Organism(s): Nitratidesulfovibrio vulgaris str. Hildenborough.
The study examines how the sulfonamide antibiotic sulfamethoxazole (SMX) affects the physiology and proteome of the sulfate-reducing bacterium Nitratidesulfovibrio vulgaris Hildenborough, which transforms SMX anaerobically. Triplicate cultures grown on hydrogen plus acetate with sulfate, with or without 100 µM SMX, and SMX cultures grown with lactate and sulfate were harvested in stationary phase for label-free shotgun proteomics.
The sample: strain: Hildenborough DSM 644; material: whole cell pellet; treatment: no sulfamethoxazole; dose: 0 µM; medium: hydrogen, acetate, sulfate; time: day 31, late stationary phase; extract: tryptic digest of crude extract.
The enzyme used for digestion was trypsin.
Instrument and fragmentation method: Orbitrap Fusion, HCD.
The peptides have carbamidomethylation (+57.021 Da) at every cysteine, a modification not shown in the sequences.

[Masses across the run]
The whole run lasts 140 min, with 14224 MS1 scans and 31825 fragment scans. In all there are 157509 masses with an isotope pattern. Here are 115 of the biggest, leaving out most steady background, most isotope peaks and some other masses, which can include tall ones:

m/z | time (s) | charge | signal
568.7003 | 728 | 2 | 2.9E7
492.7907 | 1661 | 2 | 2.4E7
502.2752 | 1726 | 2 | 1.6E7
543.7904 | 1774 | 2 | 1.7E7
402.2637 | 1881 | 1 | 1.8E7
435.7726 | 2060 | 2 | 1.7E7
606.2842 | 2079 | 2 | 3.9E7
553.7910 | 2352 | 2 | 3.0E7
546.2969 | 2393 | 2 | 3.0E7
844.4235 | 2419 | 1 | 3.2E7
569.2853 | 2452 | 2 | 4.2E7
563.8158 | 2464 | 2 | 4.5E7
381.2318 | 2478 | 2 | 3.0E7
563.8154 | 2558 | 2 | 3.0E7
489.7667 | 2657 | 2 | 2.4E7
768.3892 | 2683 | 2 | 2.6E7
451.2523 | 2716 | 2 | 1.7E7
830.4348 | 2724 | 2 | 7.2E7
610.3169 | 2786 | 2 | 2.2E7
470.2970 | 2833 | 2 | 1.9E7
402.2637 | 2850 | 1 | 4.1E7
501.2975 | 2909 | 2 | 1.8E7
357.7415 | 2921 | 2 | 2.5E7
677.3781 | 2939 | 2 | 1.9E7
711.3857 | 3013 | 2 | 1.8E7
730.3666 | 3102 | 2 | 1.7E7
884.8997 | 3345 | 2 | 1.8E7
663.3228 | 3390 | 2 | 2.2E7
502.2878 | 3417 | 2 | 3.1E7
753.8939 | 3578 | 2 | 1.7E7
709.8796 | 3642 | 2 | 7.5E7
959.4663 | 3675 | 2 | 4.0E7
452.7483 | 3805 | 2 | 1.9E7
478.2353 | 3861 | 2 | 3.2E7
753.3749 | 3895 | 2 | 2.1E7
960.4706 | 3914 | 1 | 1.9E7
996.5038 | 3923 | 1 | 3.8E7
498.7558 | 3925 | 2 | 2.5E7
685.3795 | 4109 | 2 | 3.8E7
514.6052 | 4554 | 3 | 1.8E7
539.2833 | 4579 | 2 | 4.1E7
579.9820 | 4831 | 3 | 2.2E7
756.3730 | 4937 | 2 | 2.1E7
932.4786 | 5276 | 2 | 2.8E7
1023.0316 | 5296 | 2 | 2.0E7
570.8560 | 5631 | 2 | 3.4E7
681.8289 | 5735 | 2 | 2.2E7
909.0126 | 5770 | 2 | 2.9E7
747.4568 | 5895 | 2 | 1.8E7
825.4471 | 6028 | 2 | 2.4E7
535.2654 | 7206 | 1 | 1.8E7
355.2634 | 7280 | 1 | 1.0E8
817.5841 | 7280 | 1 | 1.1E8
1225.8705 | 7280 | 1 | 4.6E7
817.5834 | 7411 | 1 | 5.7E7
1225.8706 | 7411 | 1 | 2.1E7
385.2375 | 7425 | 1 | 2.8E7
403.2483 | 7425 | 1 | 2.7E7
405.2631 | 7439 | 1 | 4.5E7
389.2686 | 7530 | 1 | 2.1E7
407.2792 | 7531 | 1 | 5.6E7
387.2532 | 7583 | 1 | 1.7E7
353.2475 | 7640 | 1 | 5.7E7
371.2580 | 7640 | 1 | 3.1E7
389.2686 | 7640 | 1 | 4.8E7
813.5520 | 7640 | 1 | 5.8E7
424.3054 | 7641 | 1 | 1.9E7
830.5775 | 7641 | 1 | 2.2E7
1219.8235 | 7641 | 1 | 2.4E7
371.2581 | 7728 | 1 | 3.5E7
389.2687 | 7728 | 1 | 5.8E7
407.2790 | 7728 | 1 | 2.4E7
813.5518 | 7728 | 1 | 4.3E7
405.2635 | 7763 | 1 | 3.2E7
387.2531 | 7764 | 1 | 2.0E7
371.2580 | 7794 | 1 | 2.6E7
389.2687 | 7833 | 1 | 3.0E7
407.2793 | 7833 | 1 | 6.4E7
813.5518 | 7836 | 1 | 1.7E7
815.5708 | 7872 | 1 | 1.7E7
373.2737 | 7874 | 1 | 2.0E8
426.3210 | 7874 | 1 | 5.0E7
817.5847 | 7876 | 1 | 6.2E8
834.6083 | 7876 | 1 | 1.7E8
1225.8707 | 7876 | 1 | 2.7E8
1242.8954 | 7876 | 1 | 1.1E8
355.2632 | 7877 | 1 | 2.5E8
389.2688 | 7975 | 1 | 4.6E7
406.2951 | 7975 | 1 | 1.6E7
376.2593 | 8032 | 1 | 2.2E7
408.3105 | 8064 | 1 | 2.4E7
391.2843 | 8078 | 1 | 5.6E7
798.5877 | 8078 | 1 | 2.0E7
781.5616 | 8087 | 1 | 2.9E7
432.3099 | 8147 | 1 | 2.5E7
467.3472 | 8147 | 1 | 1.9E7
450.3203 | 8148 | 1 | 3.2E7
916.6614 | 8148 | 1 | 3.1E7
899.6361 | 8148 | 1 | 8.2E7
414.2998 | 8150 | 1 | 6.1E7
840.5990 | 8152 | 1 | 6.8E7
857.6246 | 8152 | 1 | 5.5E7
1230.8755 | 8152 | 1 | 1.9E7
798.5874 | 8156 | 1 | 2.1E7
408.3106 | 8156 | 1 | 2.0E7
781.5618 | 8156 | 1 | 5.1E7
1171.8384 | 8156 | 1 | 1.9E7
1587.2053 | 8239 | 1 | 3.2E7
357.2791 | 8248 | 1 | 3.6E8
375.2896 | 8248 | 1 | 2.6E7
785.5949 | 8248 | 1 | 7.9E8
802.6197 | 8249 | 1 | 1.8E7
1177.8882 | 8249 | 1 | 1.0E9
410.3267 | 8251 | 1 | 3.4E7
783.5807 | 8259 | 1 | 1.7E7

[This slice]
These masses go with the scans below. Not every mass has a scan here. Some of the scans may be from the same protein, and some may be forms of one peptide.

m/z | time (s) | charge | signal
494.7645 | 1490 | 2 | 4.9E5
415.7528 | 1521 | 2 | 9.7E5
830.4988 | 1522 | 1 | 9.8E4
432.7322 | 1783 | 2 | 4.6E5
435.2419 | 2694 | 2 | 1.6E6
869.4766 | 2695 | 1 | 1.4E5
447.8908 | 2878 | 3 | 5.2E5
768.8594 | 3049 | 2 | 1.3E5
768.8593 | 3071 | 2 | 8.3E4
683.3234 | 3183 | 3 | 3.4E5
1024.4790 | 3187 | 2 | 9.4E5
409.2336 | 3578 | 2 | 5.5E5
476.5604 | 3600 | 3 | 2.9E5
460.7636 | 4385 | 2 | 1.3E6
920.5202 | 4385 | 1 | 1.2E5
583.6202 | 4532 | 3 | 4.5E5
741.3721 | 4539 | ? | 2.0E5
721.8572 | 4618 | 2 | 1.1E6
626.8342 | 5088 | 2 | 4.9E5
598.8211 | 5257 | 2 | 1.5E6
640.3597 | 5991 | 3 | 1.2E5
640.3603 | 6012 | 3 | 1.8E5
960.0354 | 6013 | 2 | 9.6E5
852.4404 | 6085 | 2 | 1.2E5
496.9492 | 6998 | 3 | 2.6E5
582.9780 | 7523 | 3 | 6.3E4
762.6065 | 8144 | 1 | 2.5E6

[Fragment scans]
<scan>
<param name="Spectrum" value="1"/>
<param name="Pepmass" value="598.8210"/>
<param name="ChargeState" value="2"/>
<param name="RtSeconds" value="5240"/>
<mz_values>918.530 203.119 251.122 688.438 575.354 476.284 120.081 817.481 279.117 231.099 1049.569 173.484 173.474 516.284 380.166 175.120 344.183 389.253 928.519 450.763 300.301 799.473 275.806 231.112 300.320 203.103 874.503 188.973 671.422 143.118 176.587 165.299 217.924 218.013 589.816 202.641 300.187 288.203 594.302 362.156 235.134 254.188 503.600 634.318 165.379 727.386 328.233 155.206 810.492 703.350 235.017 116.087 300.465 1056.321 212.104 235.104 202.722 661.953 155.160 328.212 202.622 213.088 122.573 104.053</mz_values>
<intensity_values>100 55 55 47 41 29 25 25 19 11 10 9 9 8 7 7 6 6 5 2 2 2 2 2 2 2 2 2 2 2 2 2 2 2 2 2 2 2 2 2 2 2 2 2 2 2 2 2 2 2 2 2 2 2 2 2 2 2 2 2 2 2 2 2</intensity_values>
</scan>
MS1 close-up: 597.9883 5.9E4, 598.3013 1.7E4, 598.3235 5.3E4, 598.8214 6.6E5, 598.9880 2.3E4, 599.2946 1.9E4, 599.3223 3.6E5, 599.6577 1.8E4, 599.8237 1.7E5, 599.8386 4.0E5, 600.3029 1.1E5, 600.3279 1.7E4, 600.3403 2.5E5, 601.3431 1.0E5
Interpretation: FMTELVSTLR
Confidence in the match: 99%
Runners-up: n/a
Annotated peaks:
imm. M 104.05
imm. F 120.08
y1 175.12
TE-28 internal 203.10
TE-18 internal 213.09
TE internal 231.10
a2 251.12
b2 279.12
y2 288.20
TEL internal 344.18
b3-18 362.16
b3 380.17
y3 389.25
y8-18^2+ 450.76
y4 476.28
y9-18^2+ 516.28
y5 575.35
p-18^2+ 589.82
y6 688.44
b6-18 703.35
y7-18 799.47
y7 817.48
y8 918.53
y9 1049.57

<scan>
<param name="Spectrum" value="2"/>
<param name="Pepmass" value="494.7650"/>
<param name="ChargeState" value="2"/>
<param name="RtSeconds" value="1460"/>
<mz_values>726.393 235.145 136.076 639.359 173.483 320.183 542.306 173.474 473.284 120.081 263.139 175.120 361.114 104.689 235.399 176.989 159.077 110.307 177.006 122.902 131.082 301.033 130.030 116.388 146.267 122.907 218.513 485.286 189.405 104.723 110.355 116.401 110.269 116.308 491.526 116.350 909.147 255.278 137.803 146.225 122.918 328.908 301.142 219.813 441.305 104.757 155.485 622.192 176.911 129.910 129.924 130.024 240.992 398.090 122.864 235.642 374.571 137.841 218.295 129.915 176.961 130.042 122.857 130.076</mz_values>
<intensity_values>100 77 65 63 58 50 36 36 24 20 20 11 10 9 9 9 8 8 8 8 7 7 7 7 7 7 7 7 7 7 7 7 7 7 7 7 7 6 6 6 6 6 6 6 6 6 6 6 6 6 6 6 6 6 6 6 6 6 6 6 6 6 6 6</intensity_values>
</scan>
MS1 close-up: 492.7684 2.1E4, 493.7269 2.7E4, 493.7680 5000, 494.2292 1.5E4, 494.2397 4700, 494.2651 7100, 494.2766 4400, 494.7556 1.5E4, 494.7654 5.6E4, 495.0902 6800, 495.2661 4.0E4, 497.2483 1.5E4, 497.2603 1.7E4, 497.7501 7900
Interpretation: YVSPGGPGVR
Confidence in the match: 99%
Runners-up: n/a
Annotated peaks:
imm. Y 136.08
y1 175.12
a2 235.15
b2 263.14
y7^2+ 320.18
y5 485.29
y6 542.31
y7 639.36
y8 726.39

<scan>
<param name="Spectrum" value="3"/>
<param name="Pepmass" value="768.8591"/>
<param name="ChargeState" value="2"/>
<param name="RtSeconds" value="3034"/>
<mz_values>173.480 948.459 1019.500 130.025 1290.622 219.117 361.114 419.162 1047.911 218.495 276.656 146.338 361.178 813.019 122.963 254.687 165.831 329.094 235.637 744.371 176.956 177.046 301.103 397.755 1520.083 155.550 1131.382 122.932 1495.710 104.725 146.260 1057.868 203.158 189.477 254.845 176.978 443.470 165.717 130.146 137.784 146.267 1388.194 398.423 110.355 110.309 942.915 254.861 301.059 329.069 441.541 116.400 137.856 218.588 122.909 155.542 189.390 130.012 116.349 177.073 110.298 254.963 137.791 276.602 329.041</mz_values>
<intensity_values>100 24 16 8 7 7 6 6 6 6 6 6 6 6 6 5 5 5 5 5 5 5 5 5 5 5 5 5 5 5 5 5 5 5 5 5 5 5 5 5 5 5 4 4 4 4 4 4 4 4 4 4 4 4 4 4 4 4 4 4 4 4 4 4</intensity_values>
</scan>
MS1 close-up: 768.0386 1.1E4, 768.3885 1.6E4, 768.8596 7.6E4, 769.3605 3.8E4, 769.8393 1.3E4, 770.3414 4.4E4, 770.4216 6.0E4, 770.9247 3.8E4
Interpretation: M[Oxidation]VGDVAGFGPEQASR
Confidence in the match: 90%
Runners-up: n/a
Annotated peaks:
a2 219.12
b4 419.16
y7 744.37
y9 948.46
y10 1019.50
y13 1290.62

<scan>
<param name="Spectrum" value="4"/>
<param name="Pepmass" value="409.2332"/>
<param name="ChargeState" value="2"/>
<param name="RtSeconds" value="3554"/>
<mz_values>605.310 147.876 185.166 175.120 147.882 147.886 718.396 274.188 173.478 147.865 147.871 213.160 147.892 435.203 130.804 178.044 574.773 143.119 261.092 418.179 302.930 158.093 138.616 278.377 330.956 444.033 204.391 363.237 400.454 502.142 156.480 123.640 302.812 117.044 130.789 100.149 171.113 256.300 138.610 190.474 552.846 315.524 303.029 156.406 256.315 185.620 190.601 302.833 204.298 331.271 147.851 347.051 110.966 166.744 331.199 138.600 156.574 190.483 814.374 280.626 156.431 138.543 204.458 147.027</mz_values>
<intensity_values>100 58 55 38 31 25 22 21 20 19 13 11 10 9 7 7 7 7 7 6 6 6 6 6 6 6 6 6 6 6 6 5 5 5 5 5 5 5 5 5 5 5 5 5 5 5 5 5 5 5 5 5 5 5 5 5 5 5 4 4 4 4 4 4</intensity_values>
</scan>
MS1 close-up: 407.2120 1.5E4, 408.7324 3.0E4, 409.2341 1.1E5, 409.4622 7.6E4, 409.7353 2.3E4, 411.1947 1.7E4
Interpretation: VLGIMER
Confidence in the match: 55%
Runners-up: n/a
Annotated peaks:
y1-17 158.09
y1 175.12
a2 185.17
b2 213.16
y3-17 418.18
y3 435.20
y5 605.31
y6 718.40

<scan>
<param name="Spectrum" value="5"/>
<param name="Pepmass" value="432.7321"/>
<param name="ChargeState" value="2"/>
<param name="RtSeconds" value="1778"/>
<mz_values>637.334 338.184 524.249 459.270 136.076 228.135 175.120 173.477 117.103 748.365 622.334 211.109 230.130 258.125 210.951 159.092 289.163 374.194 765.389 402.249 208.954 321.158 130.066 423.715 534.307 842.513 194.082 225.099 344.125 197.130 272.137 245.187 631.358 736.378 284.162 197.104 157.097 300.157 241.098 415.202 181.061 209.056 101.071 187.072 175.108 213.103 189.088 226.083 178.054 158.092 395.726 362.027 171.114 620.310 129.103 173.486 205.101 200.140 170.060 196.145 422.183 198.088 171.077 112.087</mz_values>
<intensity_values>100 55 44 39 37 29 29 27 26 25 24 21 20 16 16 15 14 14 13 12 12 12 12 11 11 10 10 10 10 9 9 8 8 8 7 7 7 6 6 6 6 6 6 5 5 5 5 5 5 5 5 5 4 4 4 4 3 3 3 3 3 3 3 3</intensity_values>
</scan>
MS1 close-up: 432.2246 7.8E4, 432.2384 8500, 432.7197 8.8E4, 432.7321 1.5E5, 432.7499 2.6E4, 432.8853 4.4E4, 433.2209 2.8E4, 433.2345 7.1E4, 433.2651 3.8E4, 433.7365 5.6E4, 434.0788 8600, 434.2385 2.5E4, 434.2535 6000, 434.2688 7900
Interpretation: VQLGEYR
Confidence in the match: 99%
Runners-up: n/a
Annotated peaks:
imm. Q 101.07
imm. R-17 112.09
imm. Y 136.08
y1-17 158.09
LG internal 171.11
y1 175.12
GE internal 187.07
a2 200.14
b2-17 211.11
b2 228.14
LGE internal 300.16
y2-17 321.16
y2 338.18
y6-18^2+ 374.19
y4 524.25
y5-17 620.31
y5 637.33
y6-17 748.37
y6 765.39

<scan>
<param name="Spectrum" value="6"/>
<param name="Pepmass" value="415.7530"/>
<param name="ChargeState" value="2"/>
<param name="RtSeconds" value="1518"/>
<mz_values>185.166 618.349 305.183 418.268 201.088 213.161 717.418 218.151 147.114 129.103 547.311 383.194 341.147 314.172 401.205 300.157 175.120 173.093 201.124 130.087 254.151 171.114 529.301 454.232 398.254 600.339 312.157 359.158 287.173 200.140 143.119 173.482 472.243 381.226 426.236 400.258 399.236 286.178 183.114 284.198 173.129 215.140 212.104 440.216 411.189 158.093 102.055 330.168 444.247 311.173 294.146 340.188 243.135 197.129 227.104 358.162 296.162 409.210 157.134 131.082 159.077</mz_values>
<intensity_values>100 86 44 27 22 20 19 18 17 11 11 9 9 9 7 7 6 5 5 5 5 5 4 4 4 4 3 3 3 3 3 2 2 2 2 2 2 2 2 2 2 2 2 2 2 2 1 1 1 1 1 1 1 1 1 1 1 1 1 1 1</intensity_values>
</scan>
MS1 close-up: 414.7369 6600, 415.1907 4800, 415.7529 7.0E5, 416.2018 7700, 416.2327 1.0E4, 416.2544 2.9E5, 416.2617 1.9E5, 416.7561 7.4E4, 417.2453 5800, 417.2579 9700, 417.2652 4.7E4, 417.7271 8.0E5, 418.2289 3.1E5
Interpretation: LVAEISAK
Confidence in the match: 99%
Runners-up: n/a
Annotated peaks:
imm. E 102.06
y1-18 129.10
y1-17 130.09
SA-28 internal 131.08
VA-28 internal 143.12
y1 147.11
SA internal 159.08
VA internal 171.11
AE-28 internal 173.09
a2 185.17
y2-18 200.14
AE internal 201.09
y2-17 201.12
b2 213.16
EI-28 internal 215.14
y2 218.15
EI internal 243.14
b3 284.20
y3-18 287.17
AEI-18 internal 296.16
VAE internal 300.16
y3 305.18
EIS-18 internal 312.16
AEI internal 314.17
EIS internal 330.17
y4-18 400.26
AEIS internal 401.21
y4 418.27
y5-18 529.30
y5 547.31
y6-18 600.34
y6 618.35
y7 717.42

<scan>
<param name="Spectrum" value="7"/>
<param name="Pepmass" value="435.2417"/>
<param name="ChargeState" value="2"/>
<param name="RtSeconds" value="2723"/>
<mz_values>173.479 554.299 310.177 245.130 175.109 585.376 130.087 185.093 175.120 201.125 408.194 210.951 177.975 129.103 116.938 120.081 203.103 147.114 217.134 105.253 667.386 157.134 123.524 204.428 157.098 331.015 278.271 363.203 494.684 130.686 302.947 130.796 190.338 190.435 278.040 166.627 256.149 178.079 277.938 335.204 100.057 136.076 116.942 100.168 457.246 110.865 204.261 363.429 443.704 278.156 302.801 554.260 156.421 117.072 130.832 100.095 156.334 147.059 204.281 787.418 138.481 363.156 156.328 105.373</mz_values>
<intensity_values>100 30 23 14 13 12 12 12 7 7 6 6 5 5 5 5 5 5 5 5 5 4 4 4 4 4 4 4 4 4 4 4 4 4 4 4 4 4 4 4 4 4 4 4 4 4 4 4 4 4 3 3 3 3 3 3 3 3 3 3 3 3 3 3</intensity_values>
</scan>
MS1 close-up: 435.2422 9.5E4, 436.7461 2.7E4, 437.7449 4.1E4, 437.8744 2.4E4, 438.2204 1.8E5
Interpretation: TTIPFYK
Confidence in the match: 99%
Runners-up: n/a
Annotated peaks:
imm. F 120.08
y1-18 129.10
y1-17 130.09
imm. Y 136.08
y1 147.11
a2 175.11
b2-18 185.09
b2 203.10
y2 310.18
PFY internal 408.19
y3 457.25
y4 554.30
y5 667.39

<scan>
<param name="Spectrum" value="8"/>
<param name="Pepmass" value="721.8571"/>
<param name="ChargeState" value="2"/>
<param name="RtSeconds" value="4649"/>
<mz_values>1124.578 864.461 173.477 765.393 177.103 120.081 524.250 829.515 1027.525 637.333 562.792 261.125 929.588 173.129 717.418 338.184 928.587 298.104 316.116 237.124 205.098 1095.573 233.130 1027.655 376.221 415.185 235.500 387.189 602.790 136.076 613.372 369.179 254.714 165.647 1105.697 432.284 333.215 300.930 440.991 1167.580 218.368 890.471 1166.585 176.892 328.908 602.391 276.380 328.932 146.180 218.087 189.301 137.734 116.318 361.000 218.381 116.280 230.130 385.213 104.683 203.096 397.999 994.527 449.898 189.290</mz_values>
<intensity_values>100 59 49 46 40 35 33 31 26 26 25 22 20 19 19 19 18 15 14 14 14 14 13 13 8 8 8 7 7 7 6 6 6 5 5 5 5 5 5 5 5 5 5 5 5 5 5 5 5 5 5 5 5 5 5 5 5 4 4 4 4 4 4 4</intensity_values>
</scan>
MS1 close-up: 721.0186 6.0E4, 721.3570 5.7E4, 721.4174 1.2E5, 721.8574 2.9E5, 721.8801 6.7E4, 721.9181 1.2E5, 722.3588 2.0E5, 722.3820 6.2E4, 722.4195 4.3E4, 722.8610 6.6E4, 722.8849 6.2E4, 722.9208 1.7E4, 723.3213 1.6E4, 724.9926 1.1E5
Against scan 5, this peptide measures about 578.25 Da heavier. The peaks in common include scan 5's y2, y4, y5 and y6.
Interpretation: GFNPYVQLGEYR
Confidence in the match: 99%
Runners-up: n/a
Annotated peaks:
imm. F 120.08
imm. Y 136.08
a2 177.10
b2 205.10
PY-28 internal 233.13
PY internal 261.13
y2 338.18
y4 524.25
y9^2+ 562.79
y5 637.33
y6 765.39
y7 864.46
y8 1027.53
y9 1124.58
Further peaks fit a co-eluting peptide: EADVVVGAVLITGAK, charge 2, m/z 721.42; its peaks: b3 316.12, y4 376.22, b4 415.19, y6 602.39, y9 829.52, y10 928.59, y11 1027.66

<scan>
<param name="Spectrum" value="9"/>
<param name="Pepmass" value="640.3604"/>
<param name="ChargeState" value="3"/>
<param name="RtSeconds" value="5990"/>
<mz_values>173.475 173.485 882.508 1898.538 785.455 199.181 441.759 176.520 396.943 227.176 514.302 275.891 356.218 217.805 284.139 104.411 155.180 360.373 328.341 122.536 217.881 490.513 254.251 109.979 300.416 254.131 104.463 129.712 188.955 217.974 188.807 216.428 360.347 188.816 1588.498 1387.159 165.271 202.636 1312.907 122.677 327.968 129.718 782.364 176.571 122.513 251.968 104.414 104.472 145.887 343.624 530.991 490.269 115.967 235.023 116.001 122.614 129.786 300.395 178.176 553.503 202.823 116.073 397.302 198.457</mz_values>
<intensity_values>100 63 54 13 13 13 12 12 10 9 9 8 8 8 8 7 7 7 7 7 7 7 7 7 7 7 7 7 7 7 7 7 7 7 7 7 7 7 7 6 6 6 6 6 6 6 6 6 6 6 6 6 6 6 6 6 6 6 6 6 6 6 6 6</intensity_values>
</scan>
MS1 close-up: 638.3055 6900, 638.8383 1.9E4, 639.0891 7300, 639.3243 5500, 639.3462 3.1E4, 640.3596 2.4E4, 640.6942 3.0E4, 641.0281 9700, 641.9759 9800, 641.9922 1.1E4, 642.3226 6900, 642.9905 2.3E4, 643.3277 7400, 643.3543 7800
Interpretation: LIEITPSPWPGITPELR
Confidence in the match: 90%
Runners-up: n/a
Annotated peaks:
a2 199.18
b2 227.18
b3 356.22
y8^2+ 441.76
y4 514.30
y7 785.46
y8 882.51

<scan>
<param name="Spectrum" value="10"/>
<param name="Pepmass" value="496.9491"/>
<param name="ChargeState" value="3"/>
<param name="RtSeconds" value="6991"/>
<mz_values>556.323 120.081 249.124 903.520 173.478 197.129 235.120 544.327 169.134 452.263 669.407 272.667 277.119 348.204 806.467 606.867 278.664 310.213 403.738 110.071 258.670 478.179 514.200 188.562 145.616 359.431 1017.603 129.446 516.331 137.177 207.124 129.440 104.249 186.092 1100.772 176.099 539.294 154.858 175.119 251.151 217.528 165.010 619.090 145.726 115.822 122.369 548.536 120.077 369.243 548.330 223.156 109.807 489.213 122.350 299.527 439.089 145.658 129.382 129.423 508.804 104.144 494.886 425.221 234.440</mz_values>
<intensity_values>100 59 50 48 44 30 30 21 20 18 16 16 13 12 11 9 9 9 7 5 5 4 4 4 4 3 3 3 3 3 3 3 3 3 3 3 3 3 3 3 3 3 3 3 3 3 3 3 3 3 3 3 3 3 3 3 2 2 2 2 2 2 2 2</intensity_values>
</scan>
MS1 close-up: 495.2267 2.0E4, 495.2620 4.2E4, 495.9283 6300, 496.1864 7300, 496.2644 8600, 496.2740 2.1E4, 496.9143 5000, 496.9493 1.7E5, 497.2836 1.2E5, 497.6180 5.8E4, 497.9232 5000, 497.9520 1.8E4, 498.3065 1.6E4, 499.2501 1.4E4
Interpretation: FEPVLPHIPGQVR
Confidence in the match: 99%
Runners-up: n/a
Annotated peaks:
imm. H 110.07
imm. F 120.08
PV-28 internal 169.13
y1 175.12
PV internal 197.13
PH-28 internal 207.12
HI-28 internal 223.16
PH internal 235.12
a2 249.12
HI internal 251.15
b2 277.12
y5^2+ 278.66
PVL internal 310.21
LPH internal 348.20
y7^2+ 403.74
y8^2+ 452.26
y9^2+ 508.80
y5-17 539.29
PVLPH internal 544.33
y5 556.32
y11^2+ 606.87
y6 669.41
y7 806.47
y8 903.52

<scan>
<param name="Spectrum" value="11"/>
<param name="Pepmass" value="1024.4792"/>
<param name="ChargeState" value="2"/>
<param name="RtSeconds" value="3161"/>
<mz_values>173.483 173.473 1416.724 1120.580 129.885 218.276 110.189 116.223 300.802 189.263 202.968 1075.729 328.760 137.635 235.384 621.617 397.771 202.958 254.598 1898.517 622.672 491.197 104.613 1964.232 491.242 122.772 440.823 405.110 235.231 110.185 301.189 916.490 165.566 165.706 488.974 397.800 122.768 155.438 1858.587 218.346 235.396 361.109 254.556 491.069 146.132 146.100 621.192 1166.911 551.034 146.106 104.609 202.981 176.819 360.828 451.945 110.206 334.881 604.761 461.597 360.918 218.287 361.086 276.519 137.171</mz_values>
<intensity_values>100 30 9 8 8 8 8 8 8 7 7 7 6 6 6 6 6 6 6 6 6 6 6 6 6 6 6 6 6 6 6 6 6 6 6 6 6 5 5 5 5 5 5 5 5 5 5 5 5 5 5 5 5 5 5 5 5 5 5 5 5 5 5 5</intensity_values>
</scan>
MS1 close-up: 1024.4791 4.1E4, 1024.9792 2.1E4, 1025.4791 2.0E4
Interpretation: INCEDPQAGFSPNSGLVSR
Confidence in the match: 60%
Runners-up: n/a
Annotated peaks:
y9 916.49
y11 1120.58
y14 1416.72

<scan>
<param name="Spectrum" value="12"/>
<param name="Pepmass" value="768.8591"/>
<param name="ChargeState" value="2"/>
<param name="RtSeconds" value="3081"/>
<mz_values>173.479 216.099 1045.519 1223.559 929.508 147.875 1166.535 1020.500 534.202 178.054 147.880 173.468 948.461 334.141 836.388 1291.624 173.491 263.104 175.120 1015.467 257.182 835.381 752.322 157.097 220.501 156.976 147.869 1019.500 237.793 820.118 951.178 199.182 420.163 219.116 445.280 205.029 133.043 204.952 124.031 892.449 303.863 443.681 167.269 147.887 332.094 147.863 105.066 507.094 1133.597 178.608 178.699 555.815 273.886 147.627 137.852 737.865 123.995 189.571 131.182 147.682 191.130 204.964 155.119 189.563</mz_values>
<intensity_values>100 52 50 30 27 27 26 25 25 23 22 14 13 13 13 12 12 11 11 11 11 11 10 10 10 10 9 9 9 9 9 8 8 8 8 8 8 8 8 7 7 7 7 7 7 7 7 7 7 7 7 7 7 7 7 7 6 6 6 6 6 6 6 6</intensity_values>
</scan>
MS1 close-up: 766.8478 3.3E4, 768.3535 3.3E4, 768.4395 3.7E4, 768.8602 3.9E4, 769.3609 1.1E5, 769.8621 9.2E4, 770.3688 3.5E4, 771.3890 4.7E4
Interpretation: M[Oxidation]VGDVAGFGPEQASR
Confidence in the match: 60%
Runners-up: n/a
Annotated peaks:
y1 175.12
a2 219.12
y9 948.46
y10 1019.50

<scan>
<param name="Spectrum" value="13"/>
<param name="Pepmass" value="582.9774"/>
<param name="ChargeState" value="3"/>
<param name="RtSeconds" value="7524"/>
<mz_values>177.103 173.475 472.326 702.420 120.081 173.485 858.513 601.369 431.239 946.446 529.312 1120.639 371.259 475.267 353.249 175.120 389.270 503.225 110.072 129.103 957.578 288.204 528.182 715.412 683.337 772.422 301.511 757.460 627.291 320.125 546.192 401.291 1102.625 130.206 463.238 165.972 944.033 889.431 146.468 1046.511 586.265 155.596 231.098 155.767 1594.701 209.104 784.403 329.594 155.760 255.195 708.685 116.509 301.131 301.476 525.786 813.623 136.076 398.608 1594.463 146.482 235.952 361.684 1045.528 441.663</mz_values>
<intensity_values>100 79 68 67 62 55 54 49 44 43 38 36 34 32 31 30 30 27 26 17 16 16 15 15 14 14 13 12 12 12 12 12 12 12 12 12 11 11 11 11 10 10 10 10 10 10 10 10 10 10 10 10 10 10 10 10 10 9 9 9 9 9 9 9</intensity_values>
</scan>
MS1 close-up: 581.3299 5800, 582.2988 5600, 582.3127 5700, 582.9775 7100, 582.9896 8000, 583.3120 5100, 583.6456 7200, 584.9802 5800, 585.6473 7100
Interpretation: GFDVAHYVGVTEAILR
Confidence in the match: 99%
Runners-up: n/a
Annotated peaks:
imm. H 110.07
imm. F 120.08
imm. Y 136.08
y1 175.12
a2 177.10
AH internal 209.10
TE internal 231.10
y2 288.20
HY internal 301.13
b3 320.13
y3 401.29
y4 472.33
y5 601.37
b6 627.29
y6 702.42
y8 858.51
b8 889.43
b9 946.45
y9 957.58
b10 1045.53
y10-18 1102.63
y10 1120.64

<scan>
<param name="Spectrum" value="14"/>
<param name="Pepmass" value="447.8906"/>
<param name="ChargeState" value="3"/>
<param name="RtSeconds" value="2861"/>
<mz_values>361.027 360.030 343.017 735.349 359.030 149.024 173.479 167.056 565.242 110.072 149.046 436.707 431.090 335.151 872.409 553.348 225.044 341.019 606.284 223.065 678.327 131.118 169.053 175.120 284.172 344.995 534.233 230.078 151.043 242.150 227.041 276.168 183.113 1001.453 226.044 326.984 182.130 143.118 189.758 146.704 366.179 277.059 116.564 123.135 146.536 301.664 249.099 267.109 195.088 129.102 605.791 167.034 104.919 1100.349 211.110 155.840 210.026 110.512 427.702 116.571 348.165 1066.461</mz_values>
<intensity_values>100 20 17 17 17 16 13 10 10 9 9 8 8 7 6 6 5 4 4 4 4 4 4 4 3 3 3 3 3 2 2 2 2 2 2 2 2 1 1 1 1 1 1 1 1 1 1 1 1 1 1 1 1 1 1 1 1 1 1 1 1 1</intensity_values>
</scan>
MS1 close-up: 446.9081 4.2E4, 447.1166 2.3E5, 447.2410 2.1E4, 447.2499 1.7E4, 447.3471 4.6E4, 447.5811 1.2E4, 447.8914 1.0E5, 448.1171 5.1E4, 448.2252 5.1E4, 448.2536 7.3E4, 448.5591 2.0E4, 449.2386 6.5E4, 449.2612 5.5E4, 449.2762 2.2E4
Interpretation: LQVEHGITECR
Confidence in the match: 99%
Runners-up: n/a
Annotated peaks:
imm. H 110.07
y1 175.12
b2 242.15
y2 335.15
VEH-18 internal 348.17
VEH internal 366.18
y7-18^2+ 427.70
y7^2+ 436.71
y4 565.24
y10-18^2+ 605.79
y10-17^2+ 606.28
y5 678.33
y6 735.35
y7 872.41
y8 1001.45

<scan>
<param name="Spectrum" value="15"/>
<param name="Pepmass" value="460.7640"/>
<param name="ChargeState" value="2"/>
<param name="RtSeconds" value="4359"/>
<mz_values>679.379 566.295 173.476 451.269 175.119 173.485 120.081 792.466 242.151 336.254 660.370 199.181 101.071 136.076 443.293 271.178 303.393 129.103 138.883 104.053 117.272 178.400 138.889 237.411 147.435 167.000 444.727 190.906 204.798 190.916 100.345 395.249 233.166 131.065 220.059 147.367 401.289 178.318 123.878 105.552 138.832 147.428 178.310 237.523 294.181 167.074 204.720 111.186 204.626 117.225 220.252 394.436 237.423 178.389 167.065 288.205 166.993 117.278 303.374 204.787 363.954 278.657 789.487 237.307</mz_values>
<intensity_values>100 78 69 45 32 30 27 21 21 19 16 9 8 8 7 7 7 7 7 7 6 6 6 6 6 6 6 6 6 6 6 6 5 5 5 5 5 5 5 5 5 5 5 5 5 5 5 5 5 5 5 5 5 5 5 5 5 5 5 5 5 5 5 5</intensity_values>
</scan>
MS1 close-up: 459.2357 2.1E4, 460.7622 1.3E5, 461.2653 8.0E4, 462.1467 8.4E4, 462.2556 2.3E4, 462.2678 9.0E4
Interpretation: GALLDYLR
Confidence in the match: 99%
Runners-up: n/a
Annotated peaks:
a2 101.07
imm. Y 136.08
y1 175.12
b3 242.15
y2-17 271.18
y2 288.21
y3 451.27
y4 566.30
y5 679.38
y6 792.47

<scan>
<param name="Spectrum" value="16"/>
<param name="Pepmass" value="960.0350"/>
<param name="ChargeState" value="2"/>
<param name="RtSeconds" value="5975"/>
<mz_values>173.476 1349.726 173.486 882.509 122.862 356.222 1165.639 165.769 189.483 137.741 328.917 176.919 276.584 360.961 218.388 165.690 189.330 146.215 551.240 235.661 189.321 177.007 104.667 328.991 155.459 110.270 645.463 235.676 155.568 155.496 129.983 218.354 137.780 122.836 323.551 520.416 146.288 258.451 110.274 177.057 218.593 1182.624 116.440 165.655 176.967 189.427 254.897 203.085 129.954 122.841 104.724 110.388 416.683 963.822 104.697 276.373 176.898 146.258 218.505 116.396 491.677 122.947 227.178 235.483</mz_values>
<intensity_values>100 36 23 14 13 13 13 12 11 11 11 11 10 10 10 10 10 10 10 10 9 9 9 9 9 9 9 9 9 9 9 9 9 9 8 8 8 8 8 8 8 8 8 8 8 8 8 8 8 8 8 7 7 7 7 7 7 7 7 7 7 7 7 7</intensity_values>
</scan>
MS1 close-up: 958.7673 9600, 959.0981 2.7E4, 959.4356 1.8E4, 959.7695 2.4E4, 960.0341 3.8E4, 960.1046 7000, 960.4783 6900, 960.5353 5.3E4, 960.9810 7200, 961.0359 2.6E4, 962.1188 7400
The same neutral mass as scan 9, at another charge and at about the same time. Shared peaks include scan 9's b2, b3 and y8.
Interpretation: LIEITPSPWPGITPELR
Confidence in the match: 90%
Runners-up: n/a
Annotated peaks:
b2 227.18
b3 356.22
y8 882.51
y10 1165.64
y12 1349.73

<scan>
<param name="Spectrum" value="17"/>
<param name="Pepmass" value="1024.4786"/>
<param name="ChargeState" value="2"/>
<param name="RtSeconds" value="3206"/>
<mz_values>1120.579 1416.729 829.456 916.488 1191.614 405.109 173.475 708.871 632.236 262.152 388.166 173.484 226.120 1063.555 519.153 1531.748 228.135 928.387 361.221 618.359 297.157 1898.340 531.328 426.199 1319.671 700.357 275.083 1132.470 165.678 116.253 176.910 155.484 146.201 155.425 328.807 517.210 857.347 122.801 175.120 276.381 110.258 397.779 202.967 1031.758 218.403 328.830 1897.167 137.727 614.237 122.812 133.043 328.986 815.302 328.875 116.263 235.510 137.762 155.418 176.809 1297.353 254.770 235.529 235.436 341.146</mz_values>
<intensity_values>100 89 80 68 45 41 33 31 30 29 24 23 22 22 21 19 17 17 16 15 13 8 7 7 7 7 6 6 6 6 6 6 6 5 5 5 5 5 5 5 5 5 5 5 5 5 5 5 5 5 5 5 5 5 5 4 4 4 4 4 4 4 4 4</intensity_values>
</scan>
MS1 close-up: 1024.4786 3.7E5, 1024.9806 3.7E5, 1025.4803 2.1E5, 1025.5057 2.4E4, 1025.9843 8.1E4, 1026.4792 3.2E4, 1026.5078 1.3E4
Interpretation: INCEDPQAGFSPNSGLVSR
Confidence in the match: 99%
Runners-up: n/a
Annotated peaks:
imm. C(cam) 133.04
y1 175.12
PQ internal 226.12
b2 228.14
y2 262.15
NC internal 275.08
PQA internal 297.16
DPQ internal 341.15
y3 361.22
b3 388.17
CED internal 405.11
b4 517.21
NCED internal 519.15
y5 531.33
y6 618.36
b5 632.24
y14-17^2+ 700.36
y14^2+ 708.87
y8 829.46
b7 857.35
y9 916.49
b8 928.39
y10 1063.56
y11 1120.58
b10 1132.47
y12 1191.61
y13 1319.67
y14 1416.73
y15 1531.75

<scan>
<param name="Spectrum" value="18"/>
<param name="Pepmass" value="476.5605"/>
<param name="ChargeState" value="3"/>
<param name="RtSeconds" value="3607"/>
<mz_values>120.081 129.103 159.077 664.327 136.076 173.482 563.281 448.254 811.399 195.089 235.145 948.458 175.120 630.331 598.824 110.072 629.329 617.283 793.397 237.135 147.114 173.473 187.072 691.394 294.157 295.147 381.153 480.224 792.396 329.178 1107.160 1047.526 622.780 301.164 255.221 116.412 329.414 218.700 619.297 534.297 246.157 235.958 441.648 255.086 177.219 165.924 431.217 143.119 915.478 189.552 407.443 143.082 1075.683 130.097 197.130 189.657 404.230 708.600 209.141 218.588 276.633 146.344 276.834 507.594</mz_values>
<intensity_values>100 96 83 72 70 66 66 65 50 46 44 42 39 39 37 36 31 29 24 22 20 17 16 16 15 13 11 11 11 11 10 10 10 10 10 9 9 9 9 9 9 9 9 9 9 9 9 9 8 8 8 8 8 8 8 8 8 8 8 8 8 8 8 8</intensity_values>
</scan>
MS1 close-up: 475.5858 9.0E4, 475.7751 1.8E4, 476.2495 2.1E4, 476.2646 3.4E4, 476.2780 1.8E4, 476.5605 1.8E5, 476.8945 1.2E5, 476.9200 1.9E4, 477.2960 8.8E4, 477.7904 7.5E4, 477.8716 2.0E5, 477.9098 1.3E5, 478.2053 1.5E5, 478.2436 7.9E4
Interpretation: DAGHVHFTDTTAR
Confidence in the match: 99%
Runners-up: n/a
Annotated peaks:
imm. H 110.07
imm. F 120.08
a2 159.08
y1 175.12
b2 187.07
GH internal 195.09
HV-28 internal 209.14
HV internal 237.14
y2 246.16
GHV internal 294.16
b4 381.15
GHVH internal 431.22
y4 448.25
b5 480.22
y5 563.28
b6 617.28
y6 664.33
y7 811.40
y8 948.46
y9 1047.53

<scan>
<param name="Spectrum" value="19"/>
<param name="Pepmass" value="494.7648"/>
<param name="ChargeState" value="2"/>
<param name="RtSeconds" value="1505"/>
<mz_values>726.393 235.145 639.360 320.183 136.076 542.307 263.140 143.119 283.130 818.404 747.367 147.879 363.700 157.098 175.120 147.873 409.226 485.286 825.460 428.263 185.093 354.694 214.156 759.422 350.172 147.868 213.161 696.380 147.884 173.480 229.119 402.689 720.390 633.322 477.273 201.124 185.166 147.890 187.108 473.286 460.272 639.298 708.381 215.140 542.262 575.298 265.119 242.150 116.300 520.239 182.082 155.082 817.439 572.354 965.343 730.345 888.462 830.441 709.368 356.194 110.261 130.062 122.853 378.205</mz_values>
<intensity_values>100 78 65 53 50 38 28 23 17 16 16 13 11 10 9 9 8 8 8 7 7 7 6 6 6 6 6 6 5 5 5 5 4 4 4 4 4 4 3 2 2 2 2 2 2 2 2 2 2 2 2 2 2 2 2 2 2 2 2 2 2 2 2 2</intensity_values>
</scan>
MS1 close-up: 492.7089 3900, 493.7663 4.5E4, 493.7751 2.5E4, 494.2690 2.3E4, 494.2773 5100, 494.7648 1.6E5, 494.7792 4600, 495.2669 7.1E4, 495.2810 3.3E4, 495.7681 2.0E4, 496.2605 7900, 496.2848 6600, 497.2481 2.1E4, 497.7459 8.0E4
Same precursor as scan 2. The peaks in common include that scan's b2, y1, y5, y6, y7, y7^2+ and y8.
Interpretation: YVSPGGPGVR
Confidence in the match: 99%
Runners-up: n/a
Annotated peaks:
imm. Y 136.08
PG internal 155.08
GV internal 157.10
y1 175.12
SP internal 185.09
VS internal 187.11
a2 235.15
b2 263.14
y7^2+ 320.18
b3 350.17
y8-18^2+ 354.69
y8^2+ 363.70
y4 428.26
y5 485.29
y6 542.31
y7 639.36
y8-18 708.38
y8-17 709.37
y8 726.39
y9 825.46

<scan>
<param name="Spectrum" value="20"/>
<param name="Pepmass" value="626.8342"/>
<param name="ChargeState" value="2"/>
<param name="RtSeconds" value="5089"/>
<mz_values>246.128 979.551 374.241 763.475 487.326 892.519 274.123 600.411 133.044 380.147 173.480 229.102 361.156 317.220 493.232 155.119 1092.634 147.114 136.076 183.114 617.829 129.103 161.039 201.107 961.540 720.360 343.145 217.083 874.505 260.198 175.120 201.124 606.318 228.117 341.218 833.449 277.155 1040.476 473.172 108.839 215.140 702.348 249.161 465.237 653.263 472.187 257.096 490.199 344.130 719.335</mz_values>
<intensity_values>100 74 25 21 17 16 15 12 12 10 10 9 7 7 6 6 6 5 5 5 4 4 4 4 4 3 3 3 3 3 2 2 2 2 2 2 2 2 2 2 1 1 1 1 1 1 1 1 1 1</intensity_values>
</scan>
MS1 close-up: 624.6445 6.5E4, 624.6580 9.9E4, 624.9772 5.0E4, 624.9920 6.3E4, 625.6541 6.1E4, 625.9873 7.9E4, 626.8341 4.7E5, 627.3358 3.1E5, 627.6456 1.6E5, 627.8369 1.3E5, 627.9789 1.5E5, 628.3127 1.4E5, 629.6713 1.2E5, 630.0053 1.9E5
Interpretation: CLSEYIIGGLK
Confidence in the match: 99%
Runners-up: n/a
Annotated peaks:
y1-18 129.10
a1 133.04
imm. Y 136.08
y1 147.11
LS-18 internal 183.11
LS internal 201.12
SE internal 217.08
a2 246.13
YI-28 internal 249.16
y2 260.20
b2 274.12
YI internal 277.16
y3 317.22
IIGG internal 341.22
b3-18 343.15
b3 361.16
y4 374.24
SEY internal 380.15
b4-18 472.19
y5 487.33
b4 490.20
LSEY internal 493.23
y6 600.41
p-18^2+ 617.83
b5 653.26
y7 763.48
y8-18 874.51
y8 892.52
y9-18 961.54
y9 979.55
y10 1092.63

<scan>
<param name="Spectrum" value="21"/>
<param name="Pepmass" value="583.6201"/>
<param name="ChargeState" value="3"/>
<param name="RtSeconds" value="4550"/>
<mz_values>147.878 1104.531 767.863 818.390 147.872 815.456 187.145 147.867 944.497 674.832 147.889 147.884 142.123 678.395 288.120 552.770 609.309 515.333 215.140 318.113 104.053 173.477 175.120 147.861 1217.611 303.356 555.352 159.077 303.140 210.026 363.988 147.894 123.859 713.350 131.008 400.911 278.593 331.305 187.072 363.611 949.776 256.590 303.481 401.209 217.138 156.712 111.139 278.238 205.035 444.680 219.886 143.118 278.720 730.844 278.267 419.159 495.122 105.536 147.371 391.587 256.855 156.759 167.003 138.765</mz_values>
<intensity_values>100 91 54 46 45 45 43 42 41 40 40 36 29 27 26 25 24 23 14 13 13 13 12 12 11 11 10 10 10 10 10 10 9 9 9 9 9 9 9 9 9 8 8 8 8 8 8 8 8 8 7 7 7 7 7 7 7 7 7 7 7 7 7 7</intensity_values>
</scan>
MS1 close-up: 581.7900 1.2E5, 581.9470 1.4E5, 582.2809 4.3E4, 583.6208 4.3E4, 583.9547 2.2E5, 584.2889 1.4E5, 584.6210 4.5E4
Interpretation: ITGEMICEHYQVIR
Confidence in the match: 99%
Runners-up: n/a
Annotated peaks:
imm. M 104.05
TG internal 159.08
y1 175.12
GE internal 187.07
a2 187.15
b2 215.14
TGE internal 288.12
GEM internal 318.11
b4 401.21
TGEM internal 419.16
y4 515.33
y8^2+ 552.77
y9^2+ 609.31
y10^2+ 674.83
y5 678.40
y11-17^2+ 730.84
y12^2+ 767.86
y6 815.46
y13^2+ 818.39
y7 944.50
y8 1104.53
y9 1217.61

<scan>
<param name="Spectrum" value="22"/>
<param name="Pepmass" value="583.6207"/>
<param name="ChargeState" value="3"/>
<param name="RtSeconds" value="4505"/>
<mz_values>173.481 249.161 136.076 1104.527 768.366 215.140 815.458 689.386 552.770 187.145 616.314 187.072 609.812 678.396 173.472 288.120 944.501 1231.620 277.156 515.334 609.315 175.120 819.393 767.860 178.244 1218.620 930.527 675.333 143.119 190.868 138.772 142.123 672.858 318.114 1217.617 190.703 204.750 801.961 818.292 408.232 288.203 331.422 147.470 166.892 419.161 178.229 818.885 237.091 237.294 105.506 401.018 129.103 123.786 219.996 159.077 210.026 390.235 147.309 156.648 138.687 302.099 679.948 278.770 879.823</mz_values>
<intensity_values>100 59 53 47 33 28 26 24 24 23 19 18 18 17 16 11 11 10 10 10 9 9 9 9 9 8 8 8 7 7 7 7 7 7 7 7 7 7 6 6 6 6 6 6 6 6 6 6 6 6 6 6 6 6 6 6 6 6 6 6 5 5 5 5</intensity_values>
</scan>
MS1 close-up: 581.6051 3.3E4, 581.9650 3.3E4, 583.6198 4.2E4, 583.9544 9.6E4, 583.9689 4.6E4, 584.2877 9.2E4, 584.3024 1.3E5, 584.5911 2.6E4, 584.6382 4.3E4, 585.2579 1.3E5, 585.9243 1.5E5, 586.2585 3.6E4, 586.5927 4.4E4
The same precursor as scan 21. Shared peaks include scan 21's y5, y6, y7, y8, y8^2+, y9, y9^2+ and y12^2+.
Interpretation: ITGEMICEHYQVIR
Confidence in the match: 99%
Runners-up: n/a
Annotated peaks:
imm. Y 136.08
y1 175.12
a2 187.15
b2 215.14
TGE internal 288.12
y2 288.20
GEM internal 318.11
y6^2+ 408.23
TGEM internal 419.16
y4 515.33
y8^2+ 552.77
y9^2+ 609.32
y5 678.40
y12^2+ 767.86
y6 815.46
y7 944.50
y8 1104.53
y9 1217.62
y9 isotope 1218.62

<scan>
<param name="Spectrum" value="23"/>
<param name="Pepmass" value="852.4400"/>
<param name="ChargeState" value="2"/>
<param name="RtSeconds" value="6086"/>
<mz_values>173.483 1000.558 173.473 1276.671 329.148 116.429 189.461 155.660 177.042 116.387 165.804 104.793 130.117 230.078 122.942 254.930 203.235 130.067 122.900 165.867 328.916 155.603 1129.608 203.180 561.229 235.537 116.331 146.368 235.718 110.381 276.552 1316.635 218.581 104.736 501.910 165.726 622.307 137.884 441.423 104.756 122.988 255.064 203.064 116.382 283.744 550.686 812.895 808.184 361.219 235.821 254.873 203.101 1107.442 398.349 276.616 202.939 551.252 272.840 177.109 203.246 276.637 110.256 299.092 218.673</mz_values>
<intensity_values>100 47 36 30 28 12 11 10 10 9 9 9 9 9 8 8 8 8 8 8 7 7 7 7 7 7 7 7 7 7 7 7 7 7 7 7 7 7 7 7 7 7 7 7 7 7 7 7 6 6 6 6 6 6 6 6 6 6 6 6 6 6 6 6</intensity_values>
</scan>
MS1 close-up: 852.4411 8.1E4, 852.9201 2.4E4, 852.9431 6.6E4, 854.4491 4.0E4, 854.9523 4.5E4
Interpretation: NDVVFEPALSLSWAR
Confidence in the match: 90%
Runners-up: n/a
Annotated peaks:
b2 230.08
b3 329.15
y9 1000.56
y10 1129.61
y11 1276.67

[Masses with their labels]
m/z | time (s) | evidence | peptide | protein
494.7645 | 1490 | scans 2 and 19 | YVSPGGPGVR | Pyruvate carboxylase (Q72B06)
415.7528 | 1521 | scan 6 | LVAEISAK | Pyruvate carboxylase (Q72B06)
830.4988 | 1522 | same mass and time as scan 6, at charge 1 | LVAEISAK | Pyruvate carboxylase (Q72B06)
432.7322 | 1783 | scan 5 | VQLGEYR | Pyruvate carboxylase (Q72B06)
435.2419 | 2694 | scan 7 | TTIPFYK | Pyruvate carboxylase (Q72B06)
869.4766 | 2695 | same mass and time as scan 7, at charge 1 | TTIPFYK | Pyruvate carboxylase (Q72B06)
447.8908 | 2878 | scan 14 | LQVEHGITECR | Pyruvate carboxylase (Q72B06)
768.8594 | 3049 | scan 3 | M[Oxidation]VGDVAGFGPEQASR | Pyruvate carboxylase (Q72B06)
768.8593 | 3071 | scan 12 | M[Oxidation]VGDVAGFGPEQASR (uncertain) | Pyruvate carboxylase (Q72B06), if the peptide is right
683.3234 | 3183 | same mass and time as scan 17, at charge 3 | INCEDPQAGFSPNSGLVSR | Pyruvate carboxylase (Q72B06)
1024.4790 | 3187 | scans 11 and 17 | INCEDPQAGFSPNSGLVSR | Pyruvate carboxylase (Q72B06)
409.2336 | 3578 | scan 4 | VLGIMER (uncertain) | Pyruvate carboxylase (Q72B06), if the peptide is right
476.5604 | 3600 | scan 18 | DAGHVHFTDTTAR | Pyruvate carboxylase (Q72B06)
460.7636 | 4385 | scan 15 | GALLDYLR | Pyruvate carboxylase (Q72B06)
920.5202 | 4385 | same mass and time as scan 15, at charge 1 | GALLDYLR | Pyruvate carboxylase (Q72B06)
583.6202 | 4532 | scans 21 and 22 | ITGEMICEHYQVIR | Pyruvate carboxylase (Q72B06)
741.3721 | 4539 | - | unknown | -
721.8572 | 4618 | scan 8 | GFNPYVQLGEYR | Pyruvate carboxylase (Q72B06)
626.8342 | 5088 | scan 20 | CLSEYIIGGLK | Pyruvate carboxylase (Q72B06)
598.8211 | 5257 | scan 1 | FMTELVSTLR | Pyruvate carboxylase (Q72B06)
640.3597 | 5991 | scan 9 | LIEITPSPWPGITPELR | Pyruvate carboxylase (Q72B06)
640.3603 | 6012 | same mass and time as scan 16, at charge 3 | LIEITPSPWPGITPELR | Pyruvate carboxylase (Q72B06)
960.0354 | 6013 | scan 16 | LIEITPSPWPGITPELR | Pyruvate carboxylase (Q72B06)
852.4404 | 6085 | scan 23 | NDVVFEPALSLSWAR | Pyruvate carboxylase (Q72B06)
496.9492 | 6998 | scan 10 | FEPVLPHIPGQVR | Pyruvate carboxylase (Q72B06)
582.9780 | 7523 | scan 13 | GFDVAHYVGVTEAILR | Pyruvate carboxylase (Q72B06)
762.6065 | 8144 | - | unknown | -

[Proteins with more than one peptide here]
- Scans 1, 2, 3, 5, 6, 7, 8, 9, 10, 13, 14, 15, 16, 17, 18, 19, 20, 21, 22 and 23: 17 peptides of Pyruvate carboxylase (DVU_1834, Q72B06). These scans cover residues 240-256, 297-307, 343-371, 410-427, 467-486, 496-508, 520-540, 628-641, 663-708 and 725-734 of its 1225 residues. Scans 4, 11 and 12 may belong here too.